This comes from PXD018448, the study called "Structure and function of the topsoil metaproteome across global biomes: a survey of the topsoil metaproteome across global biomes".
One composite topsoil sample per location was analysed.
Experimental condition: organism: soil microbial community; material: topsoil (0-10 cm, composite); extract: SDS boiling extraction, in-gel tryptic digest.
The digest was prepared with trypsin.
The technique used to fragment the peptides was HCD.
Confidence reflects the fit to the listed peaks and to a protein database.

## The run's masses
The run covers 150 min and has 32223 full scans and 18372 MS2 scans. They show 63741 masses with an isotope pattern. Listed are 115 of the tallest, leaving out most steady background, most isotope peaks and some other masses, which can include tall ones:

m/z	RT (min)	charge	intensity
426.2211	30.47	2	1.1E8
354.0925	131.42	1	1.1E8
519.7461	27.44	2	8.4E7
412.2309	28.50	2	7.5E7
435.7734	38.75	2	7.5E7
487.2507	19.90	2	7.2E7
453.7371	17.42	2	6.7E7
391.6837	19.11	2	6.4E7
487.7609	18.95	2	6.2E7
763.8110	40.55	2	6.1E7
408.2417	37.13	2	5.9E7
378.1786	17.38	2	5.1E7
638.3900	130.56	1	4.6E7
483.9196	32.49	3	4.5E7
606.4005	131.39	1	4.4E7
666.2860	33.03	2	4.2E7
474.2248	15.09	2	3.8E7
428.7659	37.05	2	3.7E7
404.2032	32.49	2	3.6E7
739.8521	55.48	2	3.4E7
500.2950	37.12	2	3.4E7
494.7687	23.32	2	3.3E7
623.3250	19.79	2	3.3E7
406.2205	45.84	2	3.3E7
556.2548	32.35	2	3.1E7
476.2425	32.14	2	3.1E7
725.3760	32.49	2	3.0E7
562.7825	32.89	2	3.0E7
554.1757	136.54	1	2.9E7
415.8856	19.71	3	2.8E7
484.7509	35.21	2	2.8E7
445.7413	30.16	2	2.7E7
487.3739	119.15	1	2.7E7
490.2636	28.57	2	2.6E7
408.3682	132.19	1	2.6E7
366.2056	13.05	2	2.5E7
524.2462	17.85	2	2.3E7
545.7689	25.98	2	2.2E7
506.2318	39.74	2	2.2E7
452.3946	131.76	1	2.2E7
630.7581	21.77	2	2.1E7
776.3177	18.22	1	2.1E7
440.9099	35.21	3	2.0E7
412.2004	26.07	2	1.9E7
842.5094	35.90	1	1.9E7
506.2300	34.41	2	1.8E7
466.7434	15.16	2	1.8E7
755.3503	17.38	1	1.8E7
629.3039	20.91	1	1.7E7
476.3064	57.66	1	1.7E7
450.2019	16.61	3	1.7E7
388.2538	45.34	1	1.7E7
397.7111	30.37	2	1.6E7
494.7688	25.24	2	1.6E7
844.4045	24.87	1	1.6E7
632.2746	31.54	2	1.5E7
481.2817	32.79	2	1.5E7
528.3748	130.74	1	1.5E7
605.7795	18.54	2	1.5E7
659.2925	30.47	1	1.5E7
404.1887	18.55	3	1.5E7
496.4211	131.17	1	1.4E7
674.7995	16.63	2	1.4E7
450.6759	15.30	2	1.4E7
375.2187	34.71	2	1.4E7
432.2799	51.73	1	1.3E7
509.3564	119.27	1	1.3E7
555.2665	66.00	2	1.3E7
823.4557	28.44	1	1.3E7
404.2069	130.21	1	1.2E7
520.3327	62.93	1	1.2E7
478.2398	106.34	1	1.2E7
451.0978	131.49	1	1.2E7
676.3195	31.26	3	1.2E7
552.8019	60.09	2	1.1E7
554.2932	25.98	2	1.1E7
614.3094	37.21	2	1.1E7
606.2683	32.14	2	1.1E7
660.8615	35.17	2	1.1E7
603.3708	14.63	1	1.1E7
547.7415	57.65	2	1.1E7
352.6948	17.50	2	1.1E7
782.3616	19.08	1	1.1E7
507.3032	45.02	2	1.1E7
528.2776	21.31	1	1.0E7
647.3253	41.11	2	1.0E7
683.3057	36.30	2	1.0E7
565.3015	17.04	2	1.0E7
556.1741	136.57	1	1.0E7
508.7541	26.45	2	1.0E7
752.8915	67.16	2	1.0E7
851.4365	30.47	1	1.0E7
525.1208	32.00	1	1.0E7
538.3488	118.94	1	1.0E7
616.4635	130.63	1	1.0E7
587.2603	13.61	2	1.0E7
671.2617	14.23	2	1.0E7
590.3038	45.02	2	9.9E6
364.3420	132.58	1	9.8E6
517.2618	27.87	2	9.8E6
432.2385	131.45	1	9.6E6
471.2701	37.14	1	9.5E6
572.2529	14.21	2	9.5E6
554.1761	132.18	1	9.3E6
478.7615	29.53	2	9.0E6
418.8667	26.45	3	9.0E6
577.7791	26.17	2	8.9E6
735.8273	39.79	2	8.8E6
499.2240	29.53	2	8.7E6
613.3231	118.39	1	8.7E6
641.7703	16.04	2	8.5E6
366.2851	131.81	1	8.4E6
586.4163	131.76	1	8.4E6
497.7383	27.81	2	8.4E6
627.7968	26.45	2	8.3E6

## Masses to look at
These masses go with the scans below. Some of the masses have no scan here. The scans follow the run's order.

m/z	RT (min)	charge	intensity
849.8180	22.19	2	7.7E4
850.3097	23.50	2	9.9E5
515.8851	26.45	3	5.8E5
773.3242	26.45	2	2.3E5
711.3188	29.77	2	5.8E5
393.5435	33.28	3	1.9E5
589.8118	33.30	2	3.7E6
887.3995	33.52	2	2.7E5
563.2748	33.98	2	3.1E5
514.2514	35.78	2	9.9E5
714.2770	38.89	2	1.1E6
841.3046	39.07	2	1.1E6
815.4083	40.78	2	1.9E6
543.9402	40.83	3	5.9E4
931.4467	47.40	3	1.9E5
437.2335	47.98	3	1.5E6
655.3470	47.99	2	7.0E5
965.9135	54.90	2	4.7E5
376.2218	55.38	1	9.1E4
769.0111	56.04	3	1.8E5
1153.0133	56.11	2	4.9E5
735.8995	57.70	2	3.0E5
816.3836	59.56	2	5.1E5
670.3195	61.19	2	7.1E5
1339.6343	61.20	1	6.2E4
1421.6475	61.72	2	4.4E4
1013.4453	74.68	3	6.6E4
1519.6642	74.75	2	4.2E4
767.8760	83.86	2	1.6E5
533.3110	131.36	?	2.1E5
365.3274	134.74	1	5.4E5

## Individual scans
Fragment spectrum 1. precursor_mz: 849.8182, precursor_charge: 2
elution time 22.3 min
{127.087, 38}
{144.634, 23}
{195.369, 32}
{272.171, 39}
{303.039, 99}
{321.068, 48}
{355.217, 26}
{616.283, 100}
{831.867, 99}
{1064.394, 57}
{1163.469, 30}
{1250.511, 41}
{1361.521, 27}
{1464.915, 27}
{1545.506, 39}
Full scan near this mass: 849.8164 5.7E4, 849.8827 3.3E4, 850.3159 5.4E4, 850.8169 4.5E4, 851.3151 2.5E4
Interpretation: C(cam)C(cam)QSVC(cam)C(cam)QPSC(cam)PR
Match probability: 99%
Assignments: 272.171 = y(2) +PR, 616.283 = y(5) +PSC(cam), 1064.394 = y(8) +C(cam)C(cam)Q, 1163.469 = y(9) +V, 1250.511 = y(10) +S, 321.068 = b(2) +C(cam)C(cam), 1361.521 = y(11)-NH3

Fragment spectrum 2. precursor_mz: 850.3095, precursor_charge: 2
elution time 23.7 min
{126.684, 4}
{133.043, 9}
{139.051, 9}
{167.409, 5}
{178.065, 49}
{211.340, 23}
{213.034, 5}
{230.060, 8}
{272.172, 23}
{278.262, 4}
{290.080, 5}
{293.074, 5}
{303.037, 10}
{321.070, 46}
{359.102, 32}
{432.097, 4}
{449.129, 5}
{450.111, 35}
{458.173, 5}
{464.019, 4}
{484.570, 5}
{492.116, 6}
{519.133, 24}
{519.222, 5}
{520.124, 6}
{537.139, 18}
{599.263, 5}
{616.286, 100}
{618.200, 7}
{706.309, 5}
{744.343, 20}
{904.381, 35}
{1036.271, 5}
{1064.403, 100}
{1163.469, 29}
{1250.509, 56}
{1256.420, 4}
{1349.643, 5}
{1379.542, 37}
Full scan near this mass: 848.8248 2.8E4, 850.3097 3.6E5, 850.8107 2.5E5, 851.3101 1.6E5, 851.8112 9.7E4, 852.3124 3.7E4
Compared with scan 1, this peptide measures about 0.98 Da heavier. Shared peaks include that scan's b(2), y(2), y(5), y(8), y(9) and y(10).
Interpretation: C(cam)C(cam)Q(deam)SVC(cam)C(cam)QPSC(cam)PR
Match probability: 99%
Assignments: 272.172 = y(2) +PR, 616.286 = y(5) +PSC(cam), 744.343 = y(6) +Q, 904.381 = y(7) +C(cam), 1064.403 = y(8) +C(cam), 1163.469 = y(9) +V, 1250.509 = y(10) +S, 1379.542 = y(11) +Q(deam), 321.070 = b(2) +C(cam)C(cam), 450.111 = b(3) +Q(deam), 537.139 = b(4) +S, 599.263 = y(5)-NH3, 432.097 = b(3)-H2O, 519.133 = b(4)-H2O, 520.124 = b(4)-NH3, 618.200 = b(5)-H2O, 133.043 = a(1), 293.074 = a(2), 290.080 = int C(cam)Q(deam), 449.129 = int C(cam)C(cam)Q

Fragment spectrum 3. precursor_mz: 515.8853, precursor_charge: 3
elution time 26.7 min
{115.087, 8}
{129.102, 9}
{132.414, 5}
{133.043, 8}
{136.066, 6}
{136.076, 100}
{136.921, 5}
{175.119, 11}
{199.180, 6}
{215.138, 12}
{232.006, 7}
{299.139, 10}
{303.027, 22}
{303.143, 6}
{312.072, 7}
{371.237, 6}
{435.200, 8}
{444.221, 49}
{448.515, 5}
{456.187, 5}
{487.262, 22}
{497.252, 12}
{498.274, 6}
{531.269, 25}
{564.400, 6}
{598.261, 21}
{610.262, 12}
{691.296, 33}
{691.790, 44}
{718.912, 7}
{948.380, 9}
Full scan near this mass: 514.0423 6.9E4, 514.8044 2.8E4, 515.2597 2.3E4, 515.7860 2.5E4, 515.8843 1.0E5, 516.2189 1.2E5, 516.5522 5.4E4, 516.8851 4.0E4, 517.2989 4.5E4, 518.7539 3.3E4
Interpretation: YYRDPC(cam)C(cam)C(cam)RPV
Match probability: 99%
Assignments: 215.138 = y(2) +PV, 371.237 = y(3) +R, 531.269 = y(4) +C(cam), 691.296 = y(5) +C(cam), 948.380 = y(7) +PC(cam), 610.262 = y(9)++ +RD, 691.790 = y(10)++ +Y, 598.261 = b(4), 299.139 = a(2), 435.200 = int YRD, 133.043 = Imm-C(cam), 136.076 = Imm-Y

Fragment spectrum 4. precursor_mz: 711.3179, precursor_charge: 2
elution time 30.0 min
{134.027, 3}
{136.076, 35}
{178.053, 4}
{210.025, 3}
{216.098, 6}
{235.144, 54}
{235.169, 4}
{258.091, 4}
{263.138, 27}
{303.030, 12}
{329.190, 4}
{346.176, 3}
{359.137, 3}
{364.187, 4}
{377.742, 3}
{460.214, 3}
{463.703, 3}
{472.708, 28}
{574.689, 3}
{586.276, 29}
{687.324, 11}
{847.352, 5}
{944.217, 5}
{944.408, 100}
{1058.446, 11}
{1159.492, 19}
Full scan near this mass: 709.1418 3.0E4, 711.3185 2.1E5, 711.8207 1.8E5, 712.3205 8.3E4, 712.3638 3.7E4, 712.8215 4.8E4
Interpretation: YVTNPC(cam)TPC(cam)GPR
Match probability: 99%
Assignments: 329.190 = y(3) +GPR, 586.276 = y(5) +PC(cam), 687.324 = y(6) +T, 847.352 = y(7) +C(cam), 944.408 = y(8) +P, 472.708 = y(8)++, 1058.446 = y(9) +N, 1159.492 = y(10) +T, 263.138 = b(2) +YV, 364.187 = b(3) +T, 463.703 = y(8)-H2O++, 346.176 = b(3)-H2O, 460.214 = b(4)-H2O, 235.144 = a(2), 216.098 = int TN, 258.091 = int PC(cam), 359.137 = int PC(cam)T, 136.076 = Imm-Y

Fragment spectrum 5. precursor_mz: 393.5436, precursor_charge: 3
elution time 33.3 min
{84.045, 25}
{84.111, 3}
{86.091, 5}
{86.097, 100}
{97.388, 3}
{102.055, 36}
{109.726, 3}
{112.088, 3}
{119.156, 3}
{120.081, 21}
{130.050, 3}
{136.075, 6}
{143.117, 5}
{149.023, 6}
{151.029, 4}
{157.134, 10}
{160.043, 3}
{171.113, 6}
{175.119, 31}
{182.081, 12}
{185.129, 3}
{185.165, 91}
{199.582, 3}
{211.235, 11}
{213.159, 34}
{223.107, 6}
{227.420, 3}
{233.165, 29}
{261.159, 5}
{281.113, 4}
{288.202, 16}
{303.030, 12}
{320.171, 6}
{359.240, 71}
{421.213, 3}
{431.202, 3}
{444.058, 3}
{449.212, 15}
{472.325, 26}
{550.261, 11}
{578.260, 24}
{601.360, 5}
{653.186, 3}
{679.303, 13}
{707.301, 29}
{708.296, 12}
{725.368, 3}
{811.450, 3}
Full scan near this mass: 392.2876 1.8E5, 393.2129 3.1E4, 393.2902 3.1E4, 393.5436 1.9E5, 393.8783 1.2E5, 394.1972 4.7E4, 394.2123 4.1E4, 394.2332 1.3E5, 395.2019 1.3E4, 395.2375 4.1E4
Interpretation: RYEEEIALR
Match probability: 99%
Assignments: 175.119 = y(1) +R, 288.202 = y(2) +L, 359.240 = y(3) +A, 472.325 = y(4) +I, 601.360 = y(5) +E, 320.171 = b(2) +RY, 449.212 = b(3) +E, 578.260 = b(4) +E, 707.301 = b(5) +E, 431.202 = b(3)-H2O, 281.113 = b(4)-NH3++, 421.213 = a(3), 550.261 = a(4), 679.303 = a(5), 157.134 = int IA-CO, 185.129 = int IA, 84.045 = Imm-E-H2O, 86.097 = Imm-L/I, 102.055 = Imm-E, 112.088 = Imm-R-NH3, 136.075 = Imm-Y

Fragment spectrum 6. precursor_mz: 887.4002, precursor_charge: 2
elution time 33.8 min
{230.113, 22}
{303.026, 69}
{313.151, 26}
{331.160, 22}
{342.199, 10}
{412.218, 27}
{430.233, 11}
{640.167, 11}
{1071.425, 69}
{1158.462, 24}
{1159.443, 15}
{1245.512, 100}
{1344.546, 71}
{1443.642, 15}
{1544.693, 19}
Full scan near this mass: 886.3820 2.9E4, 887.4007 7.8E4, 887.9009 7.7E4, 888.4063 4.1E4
Interpretation: TQTVVSSPC(cam)QTSC(cam)YR
Match probability: 90%
Assignments: 1071.425 = y(8), 1158.462 = y(9) +S, 1245.512 = y(10) +S, 1344.546 = y(11) +V, 1443.642 = y(12) +V, 1544.693 = y(13) +T, 230.113 = b(2) +TQ, 331.160 = b(3) +T, 430.233 = b(4) +V, 313.151 = b(3)-H2O, 412.218 = b(4)-H2O

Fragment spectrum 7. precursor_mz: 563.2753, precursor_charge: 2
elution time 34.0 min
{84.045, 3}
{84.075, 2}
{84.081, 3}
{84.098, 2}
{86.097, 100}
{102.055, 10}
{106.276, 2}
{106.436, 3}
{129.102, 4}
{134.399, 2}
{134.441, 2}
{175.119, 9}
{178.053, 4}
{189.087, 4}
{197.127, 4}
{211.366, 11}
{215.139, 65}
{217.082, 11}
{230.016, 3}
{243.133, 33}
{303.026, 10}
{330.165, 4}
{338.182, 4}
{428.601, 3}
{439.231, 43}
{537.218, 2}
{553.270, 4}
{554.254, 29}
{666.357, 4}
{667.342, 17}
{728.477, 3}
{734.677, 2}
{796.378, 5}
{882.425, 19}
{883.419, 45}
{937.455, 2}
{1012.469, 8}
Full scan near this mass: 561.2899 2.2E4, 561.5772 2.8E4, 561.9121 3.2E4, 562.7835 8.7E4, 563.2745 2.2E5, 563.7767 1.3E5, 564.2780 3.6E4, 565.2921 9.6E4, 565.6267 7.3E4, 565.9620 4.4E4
Interpretation: LESEIN(deam)TYR
Match probability: 99%
Assignments: 175.119 = y(1) +R, 338.182 = y(2) +Y, 439.231 = y(3) +T, 554.254 = y(4) +N(deam), 667.342 = y(5) +I, 796.378 = y(6) +E, 883.419 = y(7) +S, 1012.469 = y(8) +E, 243.133 = b(2) +LE, 330.165 = b(3) +S, 215.139 = a(2), 189.087 = int ES-CO, 217.082 = int ES, 84.045 = Imm-E-H2O, 86.097 = Imm-L/I, 102.055 = Imm-E

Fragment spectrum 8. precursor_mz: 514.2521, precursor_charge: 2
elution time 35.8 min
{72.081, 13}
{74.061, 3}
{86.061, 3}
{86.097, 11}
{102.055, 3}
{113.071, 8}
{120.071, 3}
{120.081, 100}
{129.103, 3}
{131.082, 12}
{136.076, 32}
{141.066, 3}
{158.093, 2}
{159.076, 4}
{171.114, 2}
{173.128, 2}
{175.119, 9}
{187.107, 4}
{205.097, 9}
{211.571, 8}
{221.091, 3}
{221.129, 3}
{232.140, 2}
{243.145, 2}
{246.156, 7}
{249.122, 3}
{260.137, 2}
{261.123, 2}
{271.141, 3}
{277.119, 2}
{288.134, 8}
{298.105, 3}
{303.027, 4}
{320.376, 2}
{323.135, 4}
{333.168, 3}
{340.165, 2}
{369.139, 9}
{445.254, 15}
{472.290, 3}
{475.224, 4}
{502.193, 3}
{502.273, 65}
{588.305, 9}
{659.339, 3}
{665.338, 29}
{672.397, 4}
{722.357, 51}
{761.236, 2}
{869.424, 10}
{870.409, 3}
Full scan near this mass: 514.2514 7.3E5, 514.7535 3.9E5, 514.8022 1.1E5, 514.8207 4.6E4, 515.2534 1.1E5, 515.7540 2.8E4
Interpretation: GTFGYGGGVGR
Match probability: 99%
Assignments: 175.119 = y(1) +R, 232.140 = y(2) +G, 445.254 = y(5) +GGV, 502.273 = y(6) +G, 665.338 = y(7) +Y, 333.168 = y(7)++, 722.357 = y(8) +G, 869.424 = y(9) +F, 159.076 = b(2) +GT, 158.093 = y(1)-NH3, 141.066 = b(2)-H2O, 288.134 = b(3)-H2O, 131.082 = a(2), 205.097 = int FG, 221.091 = int GY, 221.129 = int TF-CO, 249.122 = int TF, 271.141 = int GGGV, 72.081 = Imm-V, 74.061 = Imm-T, 120.081 = Imm-F, 136.076 = Imm-Y

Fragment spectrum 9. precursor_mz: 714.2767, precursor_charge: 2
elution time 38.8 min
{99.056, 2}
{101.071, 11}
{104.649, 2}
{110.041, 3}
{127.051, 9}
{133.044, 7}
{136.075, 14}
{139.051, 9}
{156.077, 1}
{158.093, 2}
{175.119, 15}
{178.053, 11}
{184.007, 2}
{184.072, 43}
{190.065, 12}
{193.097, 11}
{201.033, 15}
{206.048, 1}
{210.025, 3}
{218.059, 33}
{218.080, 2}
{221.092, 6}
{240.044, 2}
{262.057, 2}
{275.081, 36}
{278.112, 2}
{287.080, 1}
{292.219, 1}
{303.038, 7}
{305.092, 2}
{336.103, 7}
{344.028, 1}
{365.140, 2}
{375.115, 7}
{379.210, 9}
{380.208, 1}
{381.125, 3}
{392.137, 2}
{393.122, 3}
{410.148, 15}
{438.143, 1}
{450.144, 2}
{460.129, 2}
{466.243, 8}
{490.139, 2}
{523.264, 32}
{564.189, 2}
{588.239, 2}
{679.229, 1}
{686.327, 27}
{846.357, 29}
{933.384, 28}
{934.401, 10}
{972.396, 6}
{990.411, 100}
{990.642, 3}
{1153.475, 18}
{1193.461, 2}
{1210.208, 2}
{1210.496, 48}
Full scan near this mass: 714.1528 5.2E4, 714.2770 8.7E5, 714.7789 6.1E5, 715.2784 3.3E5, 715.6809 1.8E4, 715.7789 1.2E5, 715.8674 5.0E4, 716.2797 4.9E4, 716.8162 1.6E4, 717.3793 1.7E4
Interpretation: GC(cam)GYGSC(cam)YGSGFR
Match probability: 99%
Assignments: 175.119 = y(1) +R, 379.210 = y(3) +GF, 466.243 = y(4) +S, 523.264 = y(5) +G, 686.327 = y(6) +Y, 846.357 = y(7) +C(cam), 933.384 = y(8) +S, 990.411 = y(9) +G, 1153.475 = y(10) +Y, 1210.496 = y(11) +G, 218.059 = b(2) +GC(cam), 275.081 = b(3) +G, 438.143 = b(4) +Y, 158.093 = y(1)-NH3, 972.396 = y(9)-H2O, 1193.461 = y(11)-NH3, 564.189 = b(6)-H2O, 190.065 = a(2), 410.148 = a(4), 193.097 = int GY-CO, 221.092 = int GY, 278.112 = int GYG, 287.080 = int GSC(cam)-H2O, 305.092 = int GSC(cam), 381.125 = int C(cam)GY, 133.044 = Imm-C(cam), 136.075 = Imm-Y

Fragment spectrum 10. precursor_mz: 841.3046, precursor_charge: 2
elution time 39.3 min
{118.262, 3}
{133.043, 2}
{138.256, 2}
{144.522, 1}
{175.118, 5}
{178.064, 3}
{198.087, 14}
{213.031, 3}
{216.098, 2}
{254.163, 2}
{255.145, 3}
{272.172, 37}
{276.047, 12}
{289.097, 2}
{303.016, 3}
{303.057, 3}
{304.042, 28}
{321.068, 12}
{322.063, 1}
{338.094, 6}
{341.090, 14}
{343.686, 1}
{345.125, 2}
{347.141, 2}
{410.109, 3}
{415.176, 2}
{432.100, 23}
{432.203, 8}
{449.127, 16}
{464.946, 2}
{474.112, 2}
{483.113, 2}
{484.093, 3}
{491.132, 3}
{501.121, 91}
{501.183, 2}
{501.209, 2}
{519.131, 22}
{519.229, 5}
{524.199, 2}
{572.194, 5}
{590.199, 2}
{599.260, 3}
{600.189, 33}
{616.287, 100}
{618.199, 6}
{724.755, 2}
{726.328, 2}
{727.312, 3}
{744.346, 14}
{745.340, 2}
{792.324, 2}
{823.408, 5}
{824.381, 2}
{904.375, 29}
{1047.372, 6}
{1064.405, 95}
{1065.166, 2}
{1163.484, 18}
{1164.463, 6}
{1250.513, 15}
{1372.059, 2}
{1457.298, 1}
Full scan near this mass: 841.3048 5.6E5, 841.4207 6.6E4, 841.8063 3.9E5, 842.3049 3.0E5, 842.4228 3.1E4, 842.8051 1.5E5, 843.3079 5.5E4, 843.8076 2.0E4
Compared with scan 1, this peptide measures about 17.03 Da lighter. Shared peaks include that scan's y(2), y(5), y(8), y(9) and y(10). Moved by the same mass: scan 1's b(2) to 304.042.
Interpretation: C(pyrocam)C(cam)QSVC(cam)C(cam)QPSC(cam)PR
Match probability: 90%
Assignments: 175.118 = y(1) +R, 272.172 = y(2) +P, 432.203 = y(3) +C(cam), 519.229 = y(4) +S, 616.287 = y(5) +P, 744.346 = y(6) +Q, 904.375 = y(7) +C(cam), 1064.405 = y(8) +C(cam), 1163.484 = y(9) +V, 1250.513 = y(10) +S, 304.042 = b(2) +C(pyrocam)C(cam), 432.100 = b(3) +Q, 519.131 = b(4) +S, 618.199 = b(5) +V, 254.163 = y(2)-H2O, 255.145 = y(2)-NH3, 415.176 = y(3)-NH3, 599.260 = y(5)-NH3, 726.328 = y(6)-H2O, 727.312 = y(6)-NH3, 1047.372 = y(8)-NH3, 524.199 = y(8)-NH3++, 501.121 = b(4)-H2O, 600.189 = b(5)-H2O, 276.047 = a(2), 198.087 = int QS-H2O, 216.098 = int QS, 289.097 = int C(cam)Q, 321.068 = int C(cam)C(cam), 345.125 = int PSC(cam), 449.127 = int C(cam)C(cam)Q, 133.043 = Imm-C(cam)

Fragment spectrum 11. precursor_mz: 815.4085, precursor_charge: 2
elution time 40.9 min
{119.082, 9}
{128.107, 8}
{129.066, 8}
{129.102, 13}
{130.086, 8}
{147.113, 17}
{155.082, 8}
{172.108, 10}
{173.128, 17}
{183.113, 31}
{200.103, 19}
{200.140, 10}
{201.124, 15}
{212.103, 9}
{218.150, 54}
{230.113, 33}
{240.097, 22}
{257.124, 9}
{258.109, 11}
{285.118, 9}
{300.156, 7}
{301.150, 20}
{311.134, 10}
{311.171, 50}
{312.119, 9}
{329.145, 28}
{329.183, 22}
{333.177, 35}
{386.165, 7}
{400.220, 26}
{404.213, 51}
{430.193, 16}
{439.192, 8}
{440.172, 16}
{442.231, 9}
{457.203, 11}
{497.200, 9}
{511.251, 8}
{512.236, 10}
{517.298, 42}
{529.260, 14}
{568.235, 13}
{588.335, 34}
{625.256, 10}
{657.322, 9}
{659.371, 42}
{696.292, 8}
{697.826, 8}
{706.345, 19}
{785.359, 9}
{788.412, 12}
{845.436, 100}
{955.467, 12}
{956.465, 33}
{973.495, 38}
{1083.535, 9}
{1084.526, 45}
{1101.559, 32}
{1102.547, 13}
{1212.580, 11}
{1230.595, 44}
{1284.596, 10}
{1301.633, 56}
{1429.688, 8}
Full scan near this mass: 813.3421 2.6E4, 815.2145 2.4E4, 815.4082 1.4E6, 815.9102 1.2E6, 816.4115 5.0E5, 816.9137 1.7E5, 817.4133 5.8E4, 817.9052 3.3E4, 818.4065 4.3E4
Interpretation: VTQAEQQGEAALADAK
Match probability: 99%
Assignments: 147.113 = y(1) +K, 218.150 = y(2) +A, 333.177 = y(3) +D, 404.213 = y(4) +A, 517.298 = y(5) +L, 588.335 = y(6) +A, 659.371 = y(7) +A, 788.412 = y(8) +E, 845.436 = y(9) +G, 973.495 = y(10) +Q, 1101.559 = y(11) +Q, 1230.595 = y(12) +E, 1301.633 = y(13) +A, 1429.688 = y(14) +Q, 201.124 = b(2) +VT, 329.183 = b(3) +Q, 400.220 = b(4) +A, 529.260 = b(5) +E, 657.322 = b(6) +Q, 129.102 = y(1)-H2O, 130.086 = y(1)-NH3, 200.140 = y(2)-H2O, 956.465 = y(10)-NH3, 1083.535 = y(11)-H2O, 1084.526 = y(11)-NH3, 1212.580 = y(12)-H2O, 1284.596 = y(13)-NH3, 706.345 = y(14)-H2O++, 183.113 = b(2)-H2O, 311.171 = b(3)-H2O, 511.251 = b(5)-H2O, 512.236 = b(5)-NH3, 173.128 = a(2), 172.108 = int QA-CO, 200.103 = int QA, 212.103 = int TQ-H2O, 230.113 = int TQ, 240.097 = int EQ-H2O, 257.124 = int QQ, 258.109 = int EQ, 300.156 = int LAD, 301.150 = int TQA, 311.134 = int QAE-H2O, 329.145 = int QAE, 386.165 = int EQQ, 430.193 = int TQAE, 457.203 = int QAEQ

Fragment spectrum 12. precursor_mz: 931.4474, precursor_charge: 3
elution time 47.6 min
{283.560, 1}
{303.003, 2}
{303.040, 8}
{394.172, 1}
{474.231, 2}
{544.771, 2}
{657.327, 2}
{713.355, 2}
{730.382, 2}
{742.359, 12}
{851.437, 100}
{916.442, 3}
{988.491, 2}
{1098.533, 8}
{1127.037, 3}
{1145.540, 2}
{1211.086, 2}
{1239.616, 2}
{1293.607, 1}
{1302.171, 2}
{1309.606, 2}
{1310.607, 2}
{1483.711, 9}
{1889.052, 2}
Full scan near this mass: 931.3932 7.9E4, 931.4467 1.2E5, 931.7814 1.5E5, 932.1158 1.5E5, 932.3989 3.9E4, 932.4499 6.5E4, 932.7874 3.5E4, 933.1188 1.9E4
Interpretation: GEQGPAGPP(ox)GFQGLP(ox)GPAGTAGEAGKP(ox)GER
Match probability: 35%
Assignments: 474.231 = y(4), 730.382 = y(7) +AGK, 916.442 = y(9) +GE, 544.771 = y(11)++ +TA, 1145.540 = y(12) +G, 657.327 = y(14)++ +PA, 1483.711 = y(16) +P(ox)G, 742.359 = y(16)++, 1098.533 = y(23)++, 1127.037 = y(24)++ +G, 1211.086 = y(26)++ +PA, 1239.616 = y(27)++ +G, 1309.606 = b(14), 713.355 = y(7)-NH3, 1310.607 = b(14) isotope

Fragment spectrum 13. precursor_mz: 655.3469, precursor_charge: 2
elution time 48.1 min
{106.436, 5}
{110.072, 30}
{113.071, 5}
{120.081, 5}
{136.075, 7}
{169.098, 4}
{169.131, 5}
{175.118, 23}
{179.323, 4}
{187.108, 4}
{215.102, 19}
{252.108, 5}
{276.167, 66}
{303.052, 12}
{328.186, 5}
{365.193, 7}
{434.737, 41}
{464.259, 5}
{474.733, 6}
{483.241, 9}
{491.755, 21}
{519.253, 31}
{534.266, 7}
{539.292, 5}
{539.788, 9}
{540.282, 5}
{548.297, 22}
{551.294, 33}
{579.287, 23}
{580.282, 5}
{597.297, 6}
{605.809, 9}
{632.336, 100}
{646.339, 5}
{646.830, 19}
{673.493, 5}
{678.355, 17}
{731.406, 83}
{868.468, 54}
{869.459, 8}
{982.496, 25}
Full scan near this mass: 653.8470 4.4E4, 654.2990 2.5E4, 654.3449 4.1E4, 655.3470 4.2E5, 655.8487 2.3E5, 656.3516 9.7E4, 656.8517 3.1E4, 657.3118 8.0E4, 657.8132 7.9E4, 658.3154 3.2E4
Interpretation: VDLNHVLNETR
Match probability: 99%
Assignments: 175.118 = y(1) +R, 276.167 = y(2) +T, 519.253 = y(4) +NE, 632.336 = y(5) +L, 731.406 = y(6) +V, 868.468 = y(7) +H, 434.737 = y(7)++, 982.496 = y(8) +N, 491.755 = y(8)++, 548.297 = y(9)++ +L, 605.809 = y(10)++ +D, 215.102 = b(2) +VD, 328.186 = b(3) +L, 579.287 = b(5) +NH, 678.355 = b(6) +V, 483.241 = y(8)-NH3++, 539.292 = y(9)-H2O++, 539.788 = y(9)-NH3++, 597.297 = y(10)-NH3++, 187.108 = a(2), 551.294 = a(5), 646.339 = parent-H2O++, 646.830 = parent-NH3++, 252.108 = int NH, 365.193 = int LNH, 464.259 = int LNHV, 110.072 = Imm-H

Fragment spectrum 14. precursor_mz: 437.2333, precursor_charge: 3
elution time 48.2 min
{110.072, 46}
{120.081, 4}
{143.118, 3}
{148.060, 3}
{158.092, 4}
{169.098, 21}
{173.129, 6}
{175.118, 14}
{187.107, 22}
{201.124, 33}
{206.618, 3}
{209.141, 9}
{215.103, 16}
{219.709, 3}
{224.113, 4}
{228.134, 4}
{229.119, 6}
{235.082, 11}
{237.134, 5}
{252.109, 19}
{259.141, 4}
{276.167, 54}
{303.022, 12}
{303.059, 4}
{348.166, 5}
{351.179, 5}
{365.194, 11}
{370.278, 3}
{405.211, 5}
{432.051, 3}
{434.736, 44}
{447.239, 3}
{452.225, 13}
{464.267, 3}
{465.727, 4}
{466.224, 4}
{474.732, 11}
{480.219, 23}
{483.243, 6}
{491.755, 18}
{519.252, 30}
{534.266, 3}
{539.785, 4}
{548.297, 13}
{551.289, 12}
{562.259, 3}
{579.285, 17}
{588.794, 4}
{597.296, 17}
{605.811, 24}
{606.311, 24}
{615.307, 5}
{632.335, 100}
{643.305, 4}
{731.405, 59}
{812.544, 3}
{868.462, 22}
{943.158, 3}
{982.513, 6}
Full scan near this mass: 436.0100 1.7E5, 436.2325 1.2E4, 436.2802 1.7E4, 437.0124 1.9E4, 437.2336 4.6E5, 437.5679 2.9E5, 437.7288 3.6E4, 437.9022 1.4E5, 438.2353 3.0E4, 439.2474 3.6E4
Same neutral mass as scan 13, in a different charge state and at about the same time. The peaks in common include scan 13's y(5), y(6), y(7), y(7)++, y(8), y(8)++, y(9)++ and y(10)++.
Interpretation: VDLNHVLNETR
Match probability: 99%
Assignments: 175.118 = y(1) +R, 276.167 = y(2) +T, 405.211 = y(3) +E, 519.252 = y(4) +N, 632.335 = y(5) +L, 731.405 = y(6) +V, 868.462 = y(7) +H, 434.736 = y(7)++, 982.513 = y(8) +N, 491.755 = y(8)++, 548.297 = y(9)++ +L, 605.811 = y(10)++ +D, 215.103 = b(2) +VD, 579.285 = b(5) +LNH, 158.092 = y(1)-NH3, 259.141 = y(2)-NH3, 615.307 = y(5)-NH3, 483.243 = y(8)-NH3++, 539.785 = y(9)-NH3++, 597.296 = y(10)-NH3++, 562.259 = b(5)-NH3, 187.107 = a(2), 551.289 = a(5), 201.124 = int DL-CO, 209.141 = int HV-CO, 224.113 = int NH-CO, 228.134 = int LN, 229.119 = int DL, 237.134 = int HV, 252.109 = int NH, 351.179 = int NHV, 365.194 = int LNH, 480.219 = int DLNH, 110.072 = Imm-H, 606.311 = y(10)++ isotope

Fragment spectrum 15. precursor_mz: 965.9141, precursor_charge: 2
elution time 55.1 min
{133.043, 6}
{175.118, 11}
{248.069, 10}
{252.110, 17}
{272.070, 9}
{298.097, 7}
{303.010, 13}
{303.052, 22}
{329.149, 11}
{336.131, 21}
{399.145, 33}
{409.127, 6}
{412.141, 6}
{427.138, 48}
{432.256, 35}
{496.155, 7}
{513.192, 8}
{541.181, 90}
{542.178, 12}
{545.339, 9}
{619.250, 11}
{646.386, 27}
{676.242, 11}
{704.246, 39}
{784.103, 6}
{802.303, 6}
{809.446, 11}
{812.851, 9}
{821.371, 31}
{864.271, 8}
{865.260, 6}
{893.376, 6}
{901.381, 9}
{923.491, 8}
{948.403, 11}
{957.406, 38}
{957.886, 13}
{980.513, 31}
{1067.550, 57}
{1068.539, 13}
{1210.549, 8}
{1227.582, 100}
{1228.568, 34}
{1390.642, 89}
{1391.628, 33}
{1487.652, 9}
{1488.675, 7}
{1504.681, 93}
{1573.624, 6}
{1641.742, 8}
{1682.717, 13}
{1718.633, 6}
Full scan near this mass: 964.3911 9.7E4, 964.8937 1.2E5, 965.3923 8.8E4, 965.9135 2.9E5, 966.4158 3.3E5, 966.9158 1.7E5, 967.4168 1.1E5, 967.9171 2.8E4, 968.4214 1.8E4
Interpretation: (ac)-SC(cam)HNYC(cam)SGNYTLGSLR
Match probability: 99%
Assignments: 175.118 = y(1) +R, 432.256 = y(4) +GSL, 545.339 = y(5) +L, 646.386 = y(6) +T, 809.446 = y(7) +Y, 923.491 = y(8) +N, 980.513 = y(9) +G, 1067.550 = y(10) +S, 1227.582 = y(11) +C(cam), 1390.642 = y(12) +Y, 1504.681 = y(13) +N, 1641.742 = y(14) +H, 821.371 = y(14)++, 901.381 = y(15)++ +C(cam), 427.138 = b(3) +(ac)-SC(cam)H, 541.181 = b(4) +N, 704.246 = b(5) +Y, 864.271 = b(6) +C(cam), 1210.549 = y(11)-NH3, 1487.652 = y(13)-NH3, 812.851 = y(14)-NH3++, 272.070 = b(2)-H2O, 409.127 = b(3)-H2O, 496.155 = b(8)-NH3++, 399.145 = a(3), 957.406 = parent-NH3++, 248.069 = int C(cam)S, 252.110 = int HN, 298.097 = int C(cam)H, 412.141 = int C(cam)HN, 133.043 = Imm-C(cam)

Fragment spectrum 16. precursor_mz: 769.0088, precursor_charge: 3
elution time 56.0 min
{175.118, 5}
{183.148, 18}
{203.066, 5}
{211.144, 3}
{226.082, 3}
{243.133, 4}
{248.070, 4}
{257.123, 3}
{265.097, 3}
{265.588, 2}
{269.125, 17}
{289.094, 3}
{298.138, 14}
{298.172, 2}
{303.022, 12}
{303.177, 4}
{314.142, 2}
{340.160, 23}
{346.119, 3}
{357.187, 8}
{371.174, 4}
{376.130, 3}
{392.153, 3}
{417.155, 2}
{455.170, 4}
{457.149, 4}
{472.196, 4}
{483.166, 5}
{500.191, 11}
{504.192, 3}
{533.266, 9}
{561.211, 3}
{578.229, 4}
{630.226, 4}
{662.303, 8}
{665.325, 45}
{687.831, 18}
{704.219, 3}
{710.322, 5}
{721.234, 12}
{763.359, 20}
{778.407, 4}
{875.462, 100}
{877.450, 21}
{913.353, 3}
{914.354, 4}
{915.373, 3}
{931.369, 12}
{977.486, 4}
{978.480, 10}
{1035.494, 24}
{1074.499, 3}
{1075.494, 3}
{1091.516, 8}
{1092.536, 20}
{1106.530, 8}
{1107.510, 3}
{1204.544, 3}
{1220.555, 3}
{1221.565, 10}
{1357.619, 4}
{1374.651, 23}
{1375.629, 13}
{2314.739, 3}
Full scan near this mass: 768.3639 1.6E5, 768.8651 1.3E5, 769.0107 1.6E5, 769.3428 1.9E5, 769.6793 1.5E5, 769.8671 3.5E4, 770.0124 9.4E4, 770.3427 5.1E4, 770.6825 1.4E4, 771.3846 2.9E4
Interpretation: SC(cam)QQGC(cam)PLPGNAC(cam)PLPTYER
Match probability: 99%
Assignments: 175.118 = y(1) +R, 665.325 = y(5), 778.407 = y(6) +L, 875.462 = y(7) +P, 1035.494 = y(8) +C(cam), 1106.530 = y(9) +A, 1220.555 = y(10) +N, 1374.651 = y(12) +PG, 687.831 = y(12)++, 248.070 = b(2) +SC(cam), 376.130 = b(3) +Q, 504.192 = b(4) +Q, 561.211 = b(5) +G, 721.234 = b(6) +C(cam), 931.369 = b(8) +PL, 1357.619 = y(12)-NH3, 704.219 = b(6)-NH3, 913.353 = b(8)-H2O, 914.354 = b(8)-NH3, 183.148 = int PL-CO, 211.144 = int PL, 257.123 = int QQ, 269.125 = int PGN, 289.094 = int C(cam)Q, 340.160 = int PGNA, 346.119 = int QGC(cam), 371.174 = int C(cam)PL, 417.155 = int C(cam)QQ, 500.191 = int PGNAC(cam)

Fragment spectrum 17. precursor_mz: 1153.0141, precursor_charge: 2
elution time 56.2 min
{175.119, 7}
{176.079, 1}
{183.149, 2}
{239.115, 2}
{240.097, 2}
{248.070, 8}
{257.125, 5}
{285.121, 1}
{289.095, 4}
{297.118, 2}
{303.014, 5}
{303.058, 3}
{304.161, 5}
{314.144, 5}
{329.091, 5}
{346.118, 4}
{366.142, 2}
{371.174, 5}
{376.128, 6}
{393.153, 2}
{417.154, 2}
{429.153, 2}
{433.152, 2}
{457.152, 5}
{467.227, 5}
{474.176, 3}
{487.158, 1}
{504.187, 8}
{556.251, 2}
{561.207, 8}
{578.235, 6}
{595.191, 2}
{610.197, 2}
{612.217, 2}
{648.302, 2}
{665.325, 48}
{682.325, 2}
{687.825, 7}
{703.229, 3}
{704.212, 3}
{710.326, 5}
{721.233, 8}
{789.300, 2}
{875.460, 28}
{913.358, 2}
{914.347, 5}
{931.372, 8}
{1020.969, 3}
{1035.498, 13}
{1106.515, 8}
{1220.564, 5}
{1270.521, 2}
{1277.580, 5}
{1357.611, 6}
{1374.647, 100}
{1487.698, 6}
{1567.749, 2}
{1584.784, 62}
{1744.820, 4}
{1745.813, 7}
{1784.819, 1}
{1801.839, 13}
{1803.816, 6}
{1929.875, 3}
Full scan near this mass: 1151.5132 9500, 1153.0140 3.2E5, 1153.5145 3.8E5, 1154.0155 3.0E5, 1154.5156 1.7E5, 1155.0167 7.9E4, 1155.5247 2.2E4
The same neutral mass as scan 16, at another charge and at about the same time. Shared peaks include scan 16's y(1), y(5), y(7), y(8), y(9), y(10), y(12) and y(12)++.
Interpretation: SC(cam)QQGC(cam)PLPGNAC(cam)PLPTYER
Match probability: 99%
Assignments: 175.119 = y(1) +R, 304.161 = y(2) +E, 467.227 = y(3) +Y, 665.325 = y(5) +PT, 875.460 = y(7) +PL, 1035.498 = y(8) +C(cam), 1106.515 = y(9) +A, 1220.564 = y(10) +N, 1277.580 = y(11) +G, 1374.647 = y(12) +P, 687.825 = y(12)++, 1584.784 = y(14) +PL, 1744.820 = y(15) +C(cam), 1801.839 = y(16) +G, 1929.875 = y(17) +Q, 248.070 = b(2) +SC(cam), 376.128 = b(3) +Q, 504.187 = b(4) +Q, 561.207 = b(5) +G, 721.233 = b(6) +C(cam), 931.372 = b(8) +PL, 1270.521 = b(12), 648.302 = y(5)-NH3, 1357.611 = y(12)-NH3, 1567.749 = y(14)-NH3, 1784.819 = y(16)-NH3, 1020.969 = y(18)-NH3++, 487.158 = b(4)-NH3, 703.229 = b(6)-H2O, 704.212 = b(6)-NH3, 913.358 = b(8)-H2O, 914.347 = b(8)-NH3, 257.125 = int QQ, 289.095 = int C(cam)Q, 314.144 = int QQG, 346.118 = int QGC(cam), 371.174 = int C(cam)PL, 417.154 = int C(cam)QQ, 474.176 = int C(cam)QQG, 1745.813 = y(15) isotope

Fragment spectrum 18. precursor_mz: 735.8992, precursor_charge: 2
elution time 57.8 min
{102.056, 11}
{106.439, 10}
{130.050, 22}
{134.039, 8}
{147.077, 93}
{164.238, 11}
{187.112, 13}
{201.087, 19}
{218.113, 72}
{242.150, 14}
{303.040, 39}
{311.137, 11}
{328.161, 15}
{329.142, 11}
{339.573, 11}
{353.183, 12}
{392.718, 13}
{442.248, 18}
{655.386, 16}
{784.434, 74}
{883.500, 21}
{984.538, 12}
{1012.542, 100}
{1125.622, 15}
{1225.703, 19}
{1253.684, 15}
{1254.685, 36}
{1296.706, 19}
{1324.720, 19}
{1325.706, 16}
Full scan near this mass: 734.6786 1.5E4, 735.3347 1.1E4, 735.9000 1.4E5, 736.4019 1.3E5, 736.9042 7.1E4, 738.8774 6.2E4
Interpretation: RTVNALEVELQAQ
Match probability: 99%
Assignments: 147.077 = y(1) +Q, 218.113 = y(2) +A, 655.386 = b(6), 784.434 = b(7) +E, 392.718 = b(7)++, 883.500 = b(8) +V, 442.248 = b(8)++, 1012.542 = b(9) +E, 1125.622 = b(10) +L, 1253.684 = b(11) +Q, 1324.720 = b(12) +A, 130.050 = y(1)-NH3, 201.087 = y(2)-NH3, 328.161 = y(3)-H2O, 329.142 = y(3)-NH3, 242.150 = int LQ, 102.056 = Imm-E

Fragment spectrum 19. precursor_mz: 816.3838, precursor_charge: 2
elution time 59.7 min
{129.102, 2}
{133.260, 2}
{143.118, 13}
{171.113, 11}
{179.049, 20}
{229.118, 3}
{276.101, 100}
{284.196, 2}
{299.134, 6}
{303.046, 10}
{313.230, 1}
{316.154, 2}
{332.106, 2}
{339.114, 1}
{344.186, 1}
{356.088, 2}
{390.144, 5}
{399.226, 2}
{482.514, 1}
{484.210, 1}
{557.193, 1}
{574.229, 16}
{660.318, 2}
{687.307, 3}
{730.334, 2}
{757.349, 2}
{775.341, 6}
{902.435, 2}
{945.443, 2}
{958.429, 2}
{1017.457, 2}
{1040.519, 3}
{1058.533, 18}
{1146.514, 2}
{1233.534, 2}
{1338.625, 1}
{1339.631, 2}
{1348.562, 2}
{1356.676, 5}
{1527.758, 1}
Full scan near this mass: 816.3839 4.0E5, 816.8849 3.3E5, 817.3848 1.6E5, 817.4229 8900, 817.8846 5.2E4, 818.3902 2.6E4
Interpretation: GLLDSEDSKLPSNPC(cam)
Match probability: 99%
Assignments: 179.049 = y(1) +C(cam), 276.101 = y(2) +P, 390.144 = y(3) +N, 574.229 = y(5) +PS, 687.307 = y(6) +L, 902.435 = y(8) +SK, 1017.457 = y(9) +D, 1146.514 = y(10) +E, 1233.534 = y(11) +S, 1348.562 = y(12) +D, 171.113 = b(2) +GL, 284.196 = b(3) +L, 399.226 = b(4) +D, 730.334 = b(7) +SED, 945.443 = b(9) +SK, 1058.533 = b(10) +L, 1356.676 = b(13) +PSN, 557.193 = y(5)-NH3, 1040.519 = b(10)-H2O, 1339.631 = b(13)-NH3, 143.118 = a(2), 229.118 = int LD, 299.134 = int PSN, 332.106 = int DSE

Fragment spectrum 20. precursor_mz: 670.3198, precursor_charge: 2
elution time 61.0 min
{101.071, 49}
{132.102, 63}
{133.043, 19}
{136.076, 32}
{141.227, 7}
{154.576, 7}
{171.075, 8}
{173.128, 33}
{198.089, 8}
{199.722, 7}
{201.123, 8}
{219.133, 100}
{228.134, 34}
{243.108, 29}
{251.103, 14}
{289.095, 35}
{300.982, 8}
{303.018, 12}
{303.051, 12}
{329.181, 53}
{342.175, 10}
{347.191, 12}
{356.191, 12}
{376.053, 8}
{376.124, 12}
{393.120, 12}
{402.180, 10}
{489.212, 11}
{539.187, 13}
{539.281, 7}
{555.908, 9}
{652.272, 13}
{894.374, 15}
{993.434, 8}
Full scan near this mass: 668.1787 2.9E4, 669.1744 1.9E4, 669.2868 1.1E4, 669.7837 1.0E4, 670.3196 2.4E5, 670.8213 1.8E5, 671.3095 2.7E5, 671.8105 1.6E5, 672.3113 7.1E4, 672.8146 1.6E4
Interpretation: YSC(cam)QLNQVQSL
Match probability: 99%
Assignments: 132.102 = y(1) +L, 219.133 = y(2) +S, 347.191 = y(3) +Q, 251.103 = b(2) +YS, 539.187 = b(4) +C(cam)Q, 652.272 = b(5) +L, 894.374 = b(7) +NQ, 993.434 = b(8) +V, 201.123 = y(2)-H2O, 329.181 = y(3)-H2O, 393.120 = b(3)-H2O, 228.134 = int LN, 243.108 = int NQ, 289.095 = int C(cam)Q, 342.175 = int NQV, 356.191 = int QLN, 402.180 = int C(cam)QL, 489.212 = int SC(cam)QL, 101.071 = Imm-Q, 133.043 = Imm-C(cam), 136.076 = Imm-Y

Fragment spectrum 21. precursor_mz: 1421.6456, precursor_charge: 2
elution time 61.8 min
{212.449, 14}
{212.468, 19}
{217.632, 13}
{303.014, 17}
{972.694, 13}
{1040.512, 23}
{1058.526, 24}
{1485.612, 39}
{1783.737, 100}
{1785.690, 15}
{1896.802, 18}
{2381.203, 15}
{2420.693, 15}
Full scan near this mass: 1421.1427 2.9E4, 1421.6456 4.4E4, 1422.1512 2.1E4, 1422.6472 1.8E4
Interpretation: GLLDSEDSKLPSNPC(cam)ATTNASSNFC(cam)R as its M+1 isotope
Match probability: 60%
Assignments: 1485.612 = y(13), 1783.737 = y(16) +PSN, 1896.802 = y(17) +L, 1058.526 = b(10), 1040.512 = b(10)-H2O

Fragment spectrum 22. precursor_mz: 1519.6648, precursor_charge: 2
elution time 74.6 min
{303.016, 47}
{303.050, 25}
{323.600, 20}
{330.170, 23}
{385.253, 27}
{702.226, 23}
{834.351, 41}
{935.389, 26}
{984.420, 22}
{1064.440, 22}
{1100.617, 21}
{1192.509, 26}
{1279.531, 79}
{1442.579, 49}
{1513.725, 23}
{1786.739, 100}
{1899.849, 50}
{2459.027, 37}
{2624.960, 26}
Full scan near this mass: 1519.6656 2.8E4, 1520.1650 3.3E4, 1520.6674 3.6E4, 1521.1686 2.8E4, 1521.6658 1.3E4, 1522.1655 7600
Interpretation: TDLYSPSSC(cam)QLGSSLYSQETC(cam)C(cam)EPIR
Match probability: 90%
Assignments: 385.253 = y(3) +PIR, 834.351 = y(6) +C(cam)C(cam)E, 935.389 = y(7) +T, 1064.440 = y(8) +E, 1192.509 = y(9) +Q, 1279.531 = y(10) +S, 1442.579 = y(11) +Y, 1786.739 = y(15), 1899.849 = y(16) +L, 2459.027 = y(21), 330.170 = b(3) +TDL

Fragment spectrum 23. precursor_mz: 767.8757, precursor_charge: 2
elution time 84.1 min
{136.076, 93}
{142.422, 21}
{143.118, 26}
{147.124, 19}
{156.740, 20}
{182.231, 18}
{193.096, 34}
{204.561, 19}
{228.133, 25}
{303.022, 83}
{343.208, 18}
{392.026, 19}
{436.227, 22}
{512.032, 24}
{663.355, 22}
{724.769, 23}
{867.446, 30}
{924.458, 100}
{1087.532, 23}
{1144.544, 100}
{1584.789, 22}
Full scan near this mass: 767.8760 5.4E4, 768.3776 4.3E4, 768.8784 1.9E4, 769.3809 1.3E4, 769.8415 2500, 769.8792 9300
Interpretation: GLGYGYGGFGGLGFGR
Match probability: 90%
Assignments: 436.227 = y(4), 663.355 = y(7) +GGL, 867.446 = y(9) +GF, 924.458 = y(10) +G, 1087.532 = y(11) +Y, 1144.544 = y(12) +G, 228.133 = b(3) +GLG, 143.118 = a(2), 136.076 = Imm-Y

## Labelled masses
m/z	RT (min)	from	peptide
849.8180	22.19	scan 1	C(cam)C(cam)QSVC(cam)C(cam)QPSC(cam)PR
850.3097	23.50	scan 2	C(cam)C(cam)Q(deam)SVC(cam)C(cam)QPSC(cam)PR
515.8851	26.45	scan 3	YYRDPC(cam)C(cam)C(cam)RPV
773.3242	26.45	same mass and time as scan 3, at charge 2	YYRDPC(cam)C(cam)C(cam)RPV
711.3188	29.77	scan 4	YVTNPC(cam)TPC(cam)GPR
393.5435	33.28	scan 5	RYEEEIALR
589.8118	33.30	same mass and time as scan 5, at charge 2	RYEEEIALR
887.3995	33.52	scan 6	TQTVVSSPC(cam)QTSC(cam)YR
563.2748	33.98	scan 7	LESEIN(deam)TYR
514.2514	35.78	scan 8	GTFGYGGGVGR
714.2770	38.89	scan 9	GC(cam)GYGSC(cam)YGSGFR
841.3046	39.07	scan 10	C(pyrocam)C(cam)QSVC(cam)C(cam)QPSC(cam)PR
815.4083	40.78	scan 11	VTQAEQQGEAALADAK
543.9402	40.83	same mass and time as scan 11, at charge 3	VTQAEQQGEAALADAK
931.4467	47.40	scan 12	GEQGPAGPP(ox)GFQGLP(ox)GPAGTAGEAGKP(ox)GER (only a guess)
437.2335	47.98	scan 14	VDLNHVLNETR
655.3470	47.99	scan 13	VDLNHVLNETR
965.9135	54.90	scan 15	(ac)-SC(cam)HNYC(cam)SGNYTLGSLR
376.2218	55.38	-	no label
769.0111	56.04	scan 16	SC(cam)QQGC(cam)PLPGNAC(cam)PLPTYER
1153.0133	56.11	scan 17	SC(cam)QQGC(cam)PLPGNAC(cam)PLPTYER
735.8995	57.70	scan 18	RTVNALEVELQAQ
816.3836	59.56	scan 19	GLLDSEDSKLPSNPC(cam)
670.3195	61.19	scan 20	YSC(cam)QLNQVQSL
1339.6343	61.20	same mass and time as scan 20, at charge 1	YSC(cam)QLNQVQSL
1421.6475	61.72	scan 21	GLLDSEDSKLPSNPC(cam)ATTNASSNFC(cam)R as its M+1 isotope (uncertain)
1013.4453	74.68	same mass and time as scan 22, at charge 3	TDLYSPSSC(cam)QLGSSLYSQETC(cam)C(cam)EPIR
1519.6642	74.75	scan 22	TDLYSPSSC(cam)QLGSSLYSQETC(cam)C(cam)EPIR
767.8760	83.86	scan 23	GLGYGYGGFGGLGFGR
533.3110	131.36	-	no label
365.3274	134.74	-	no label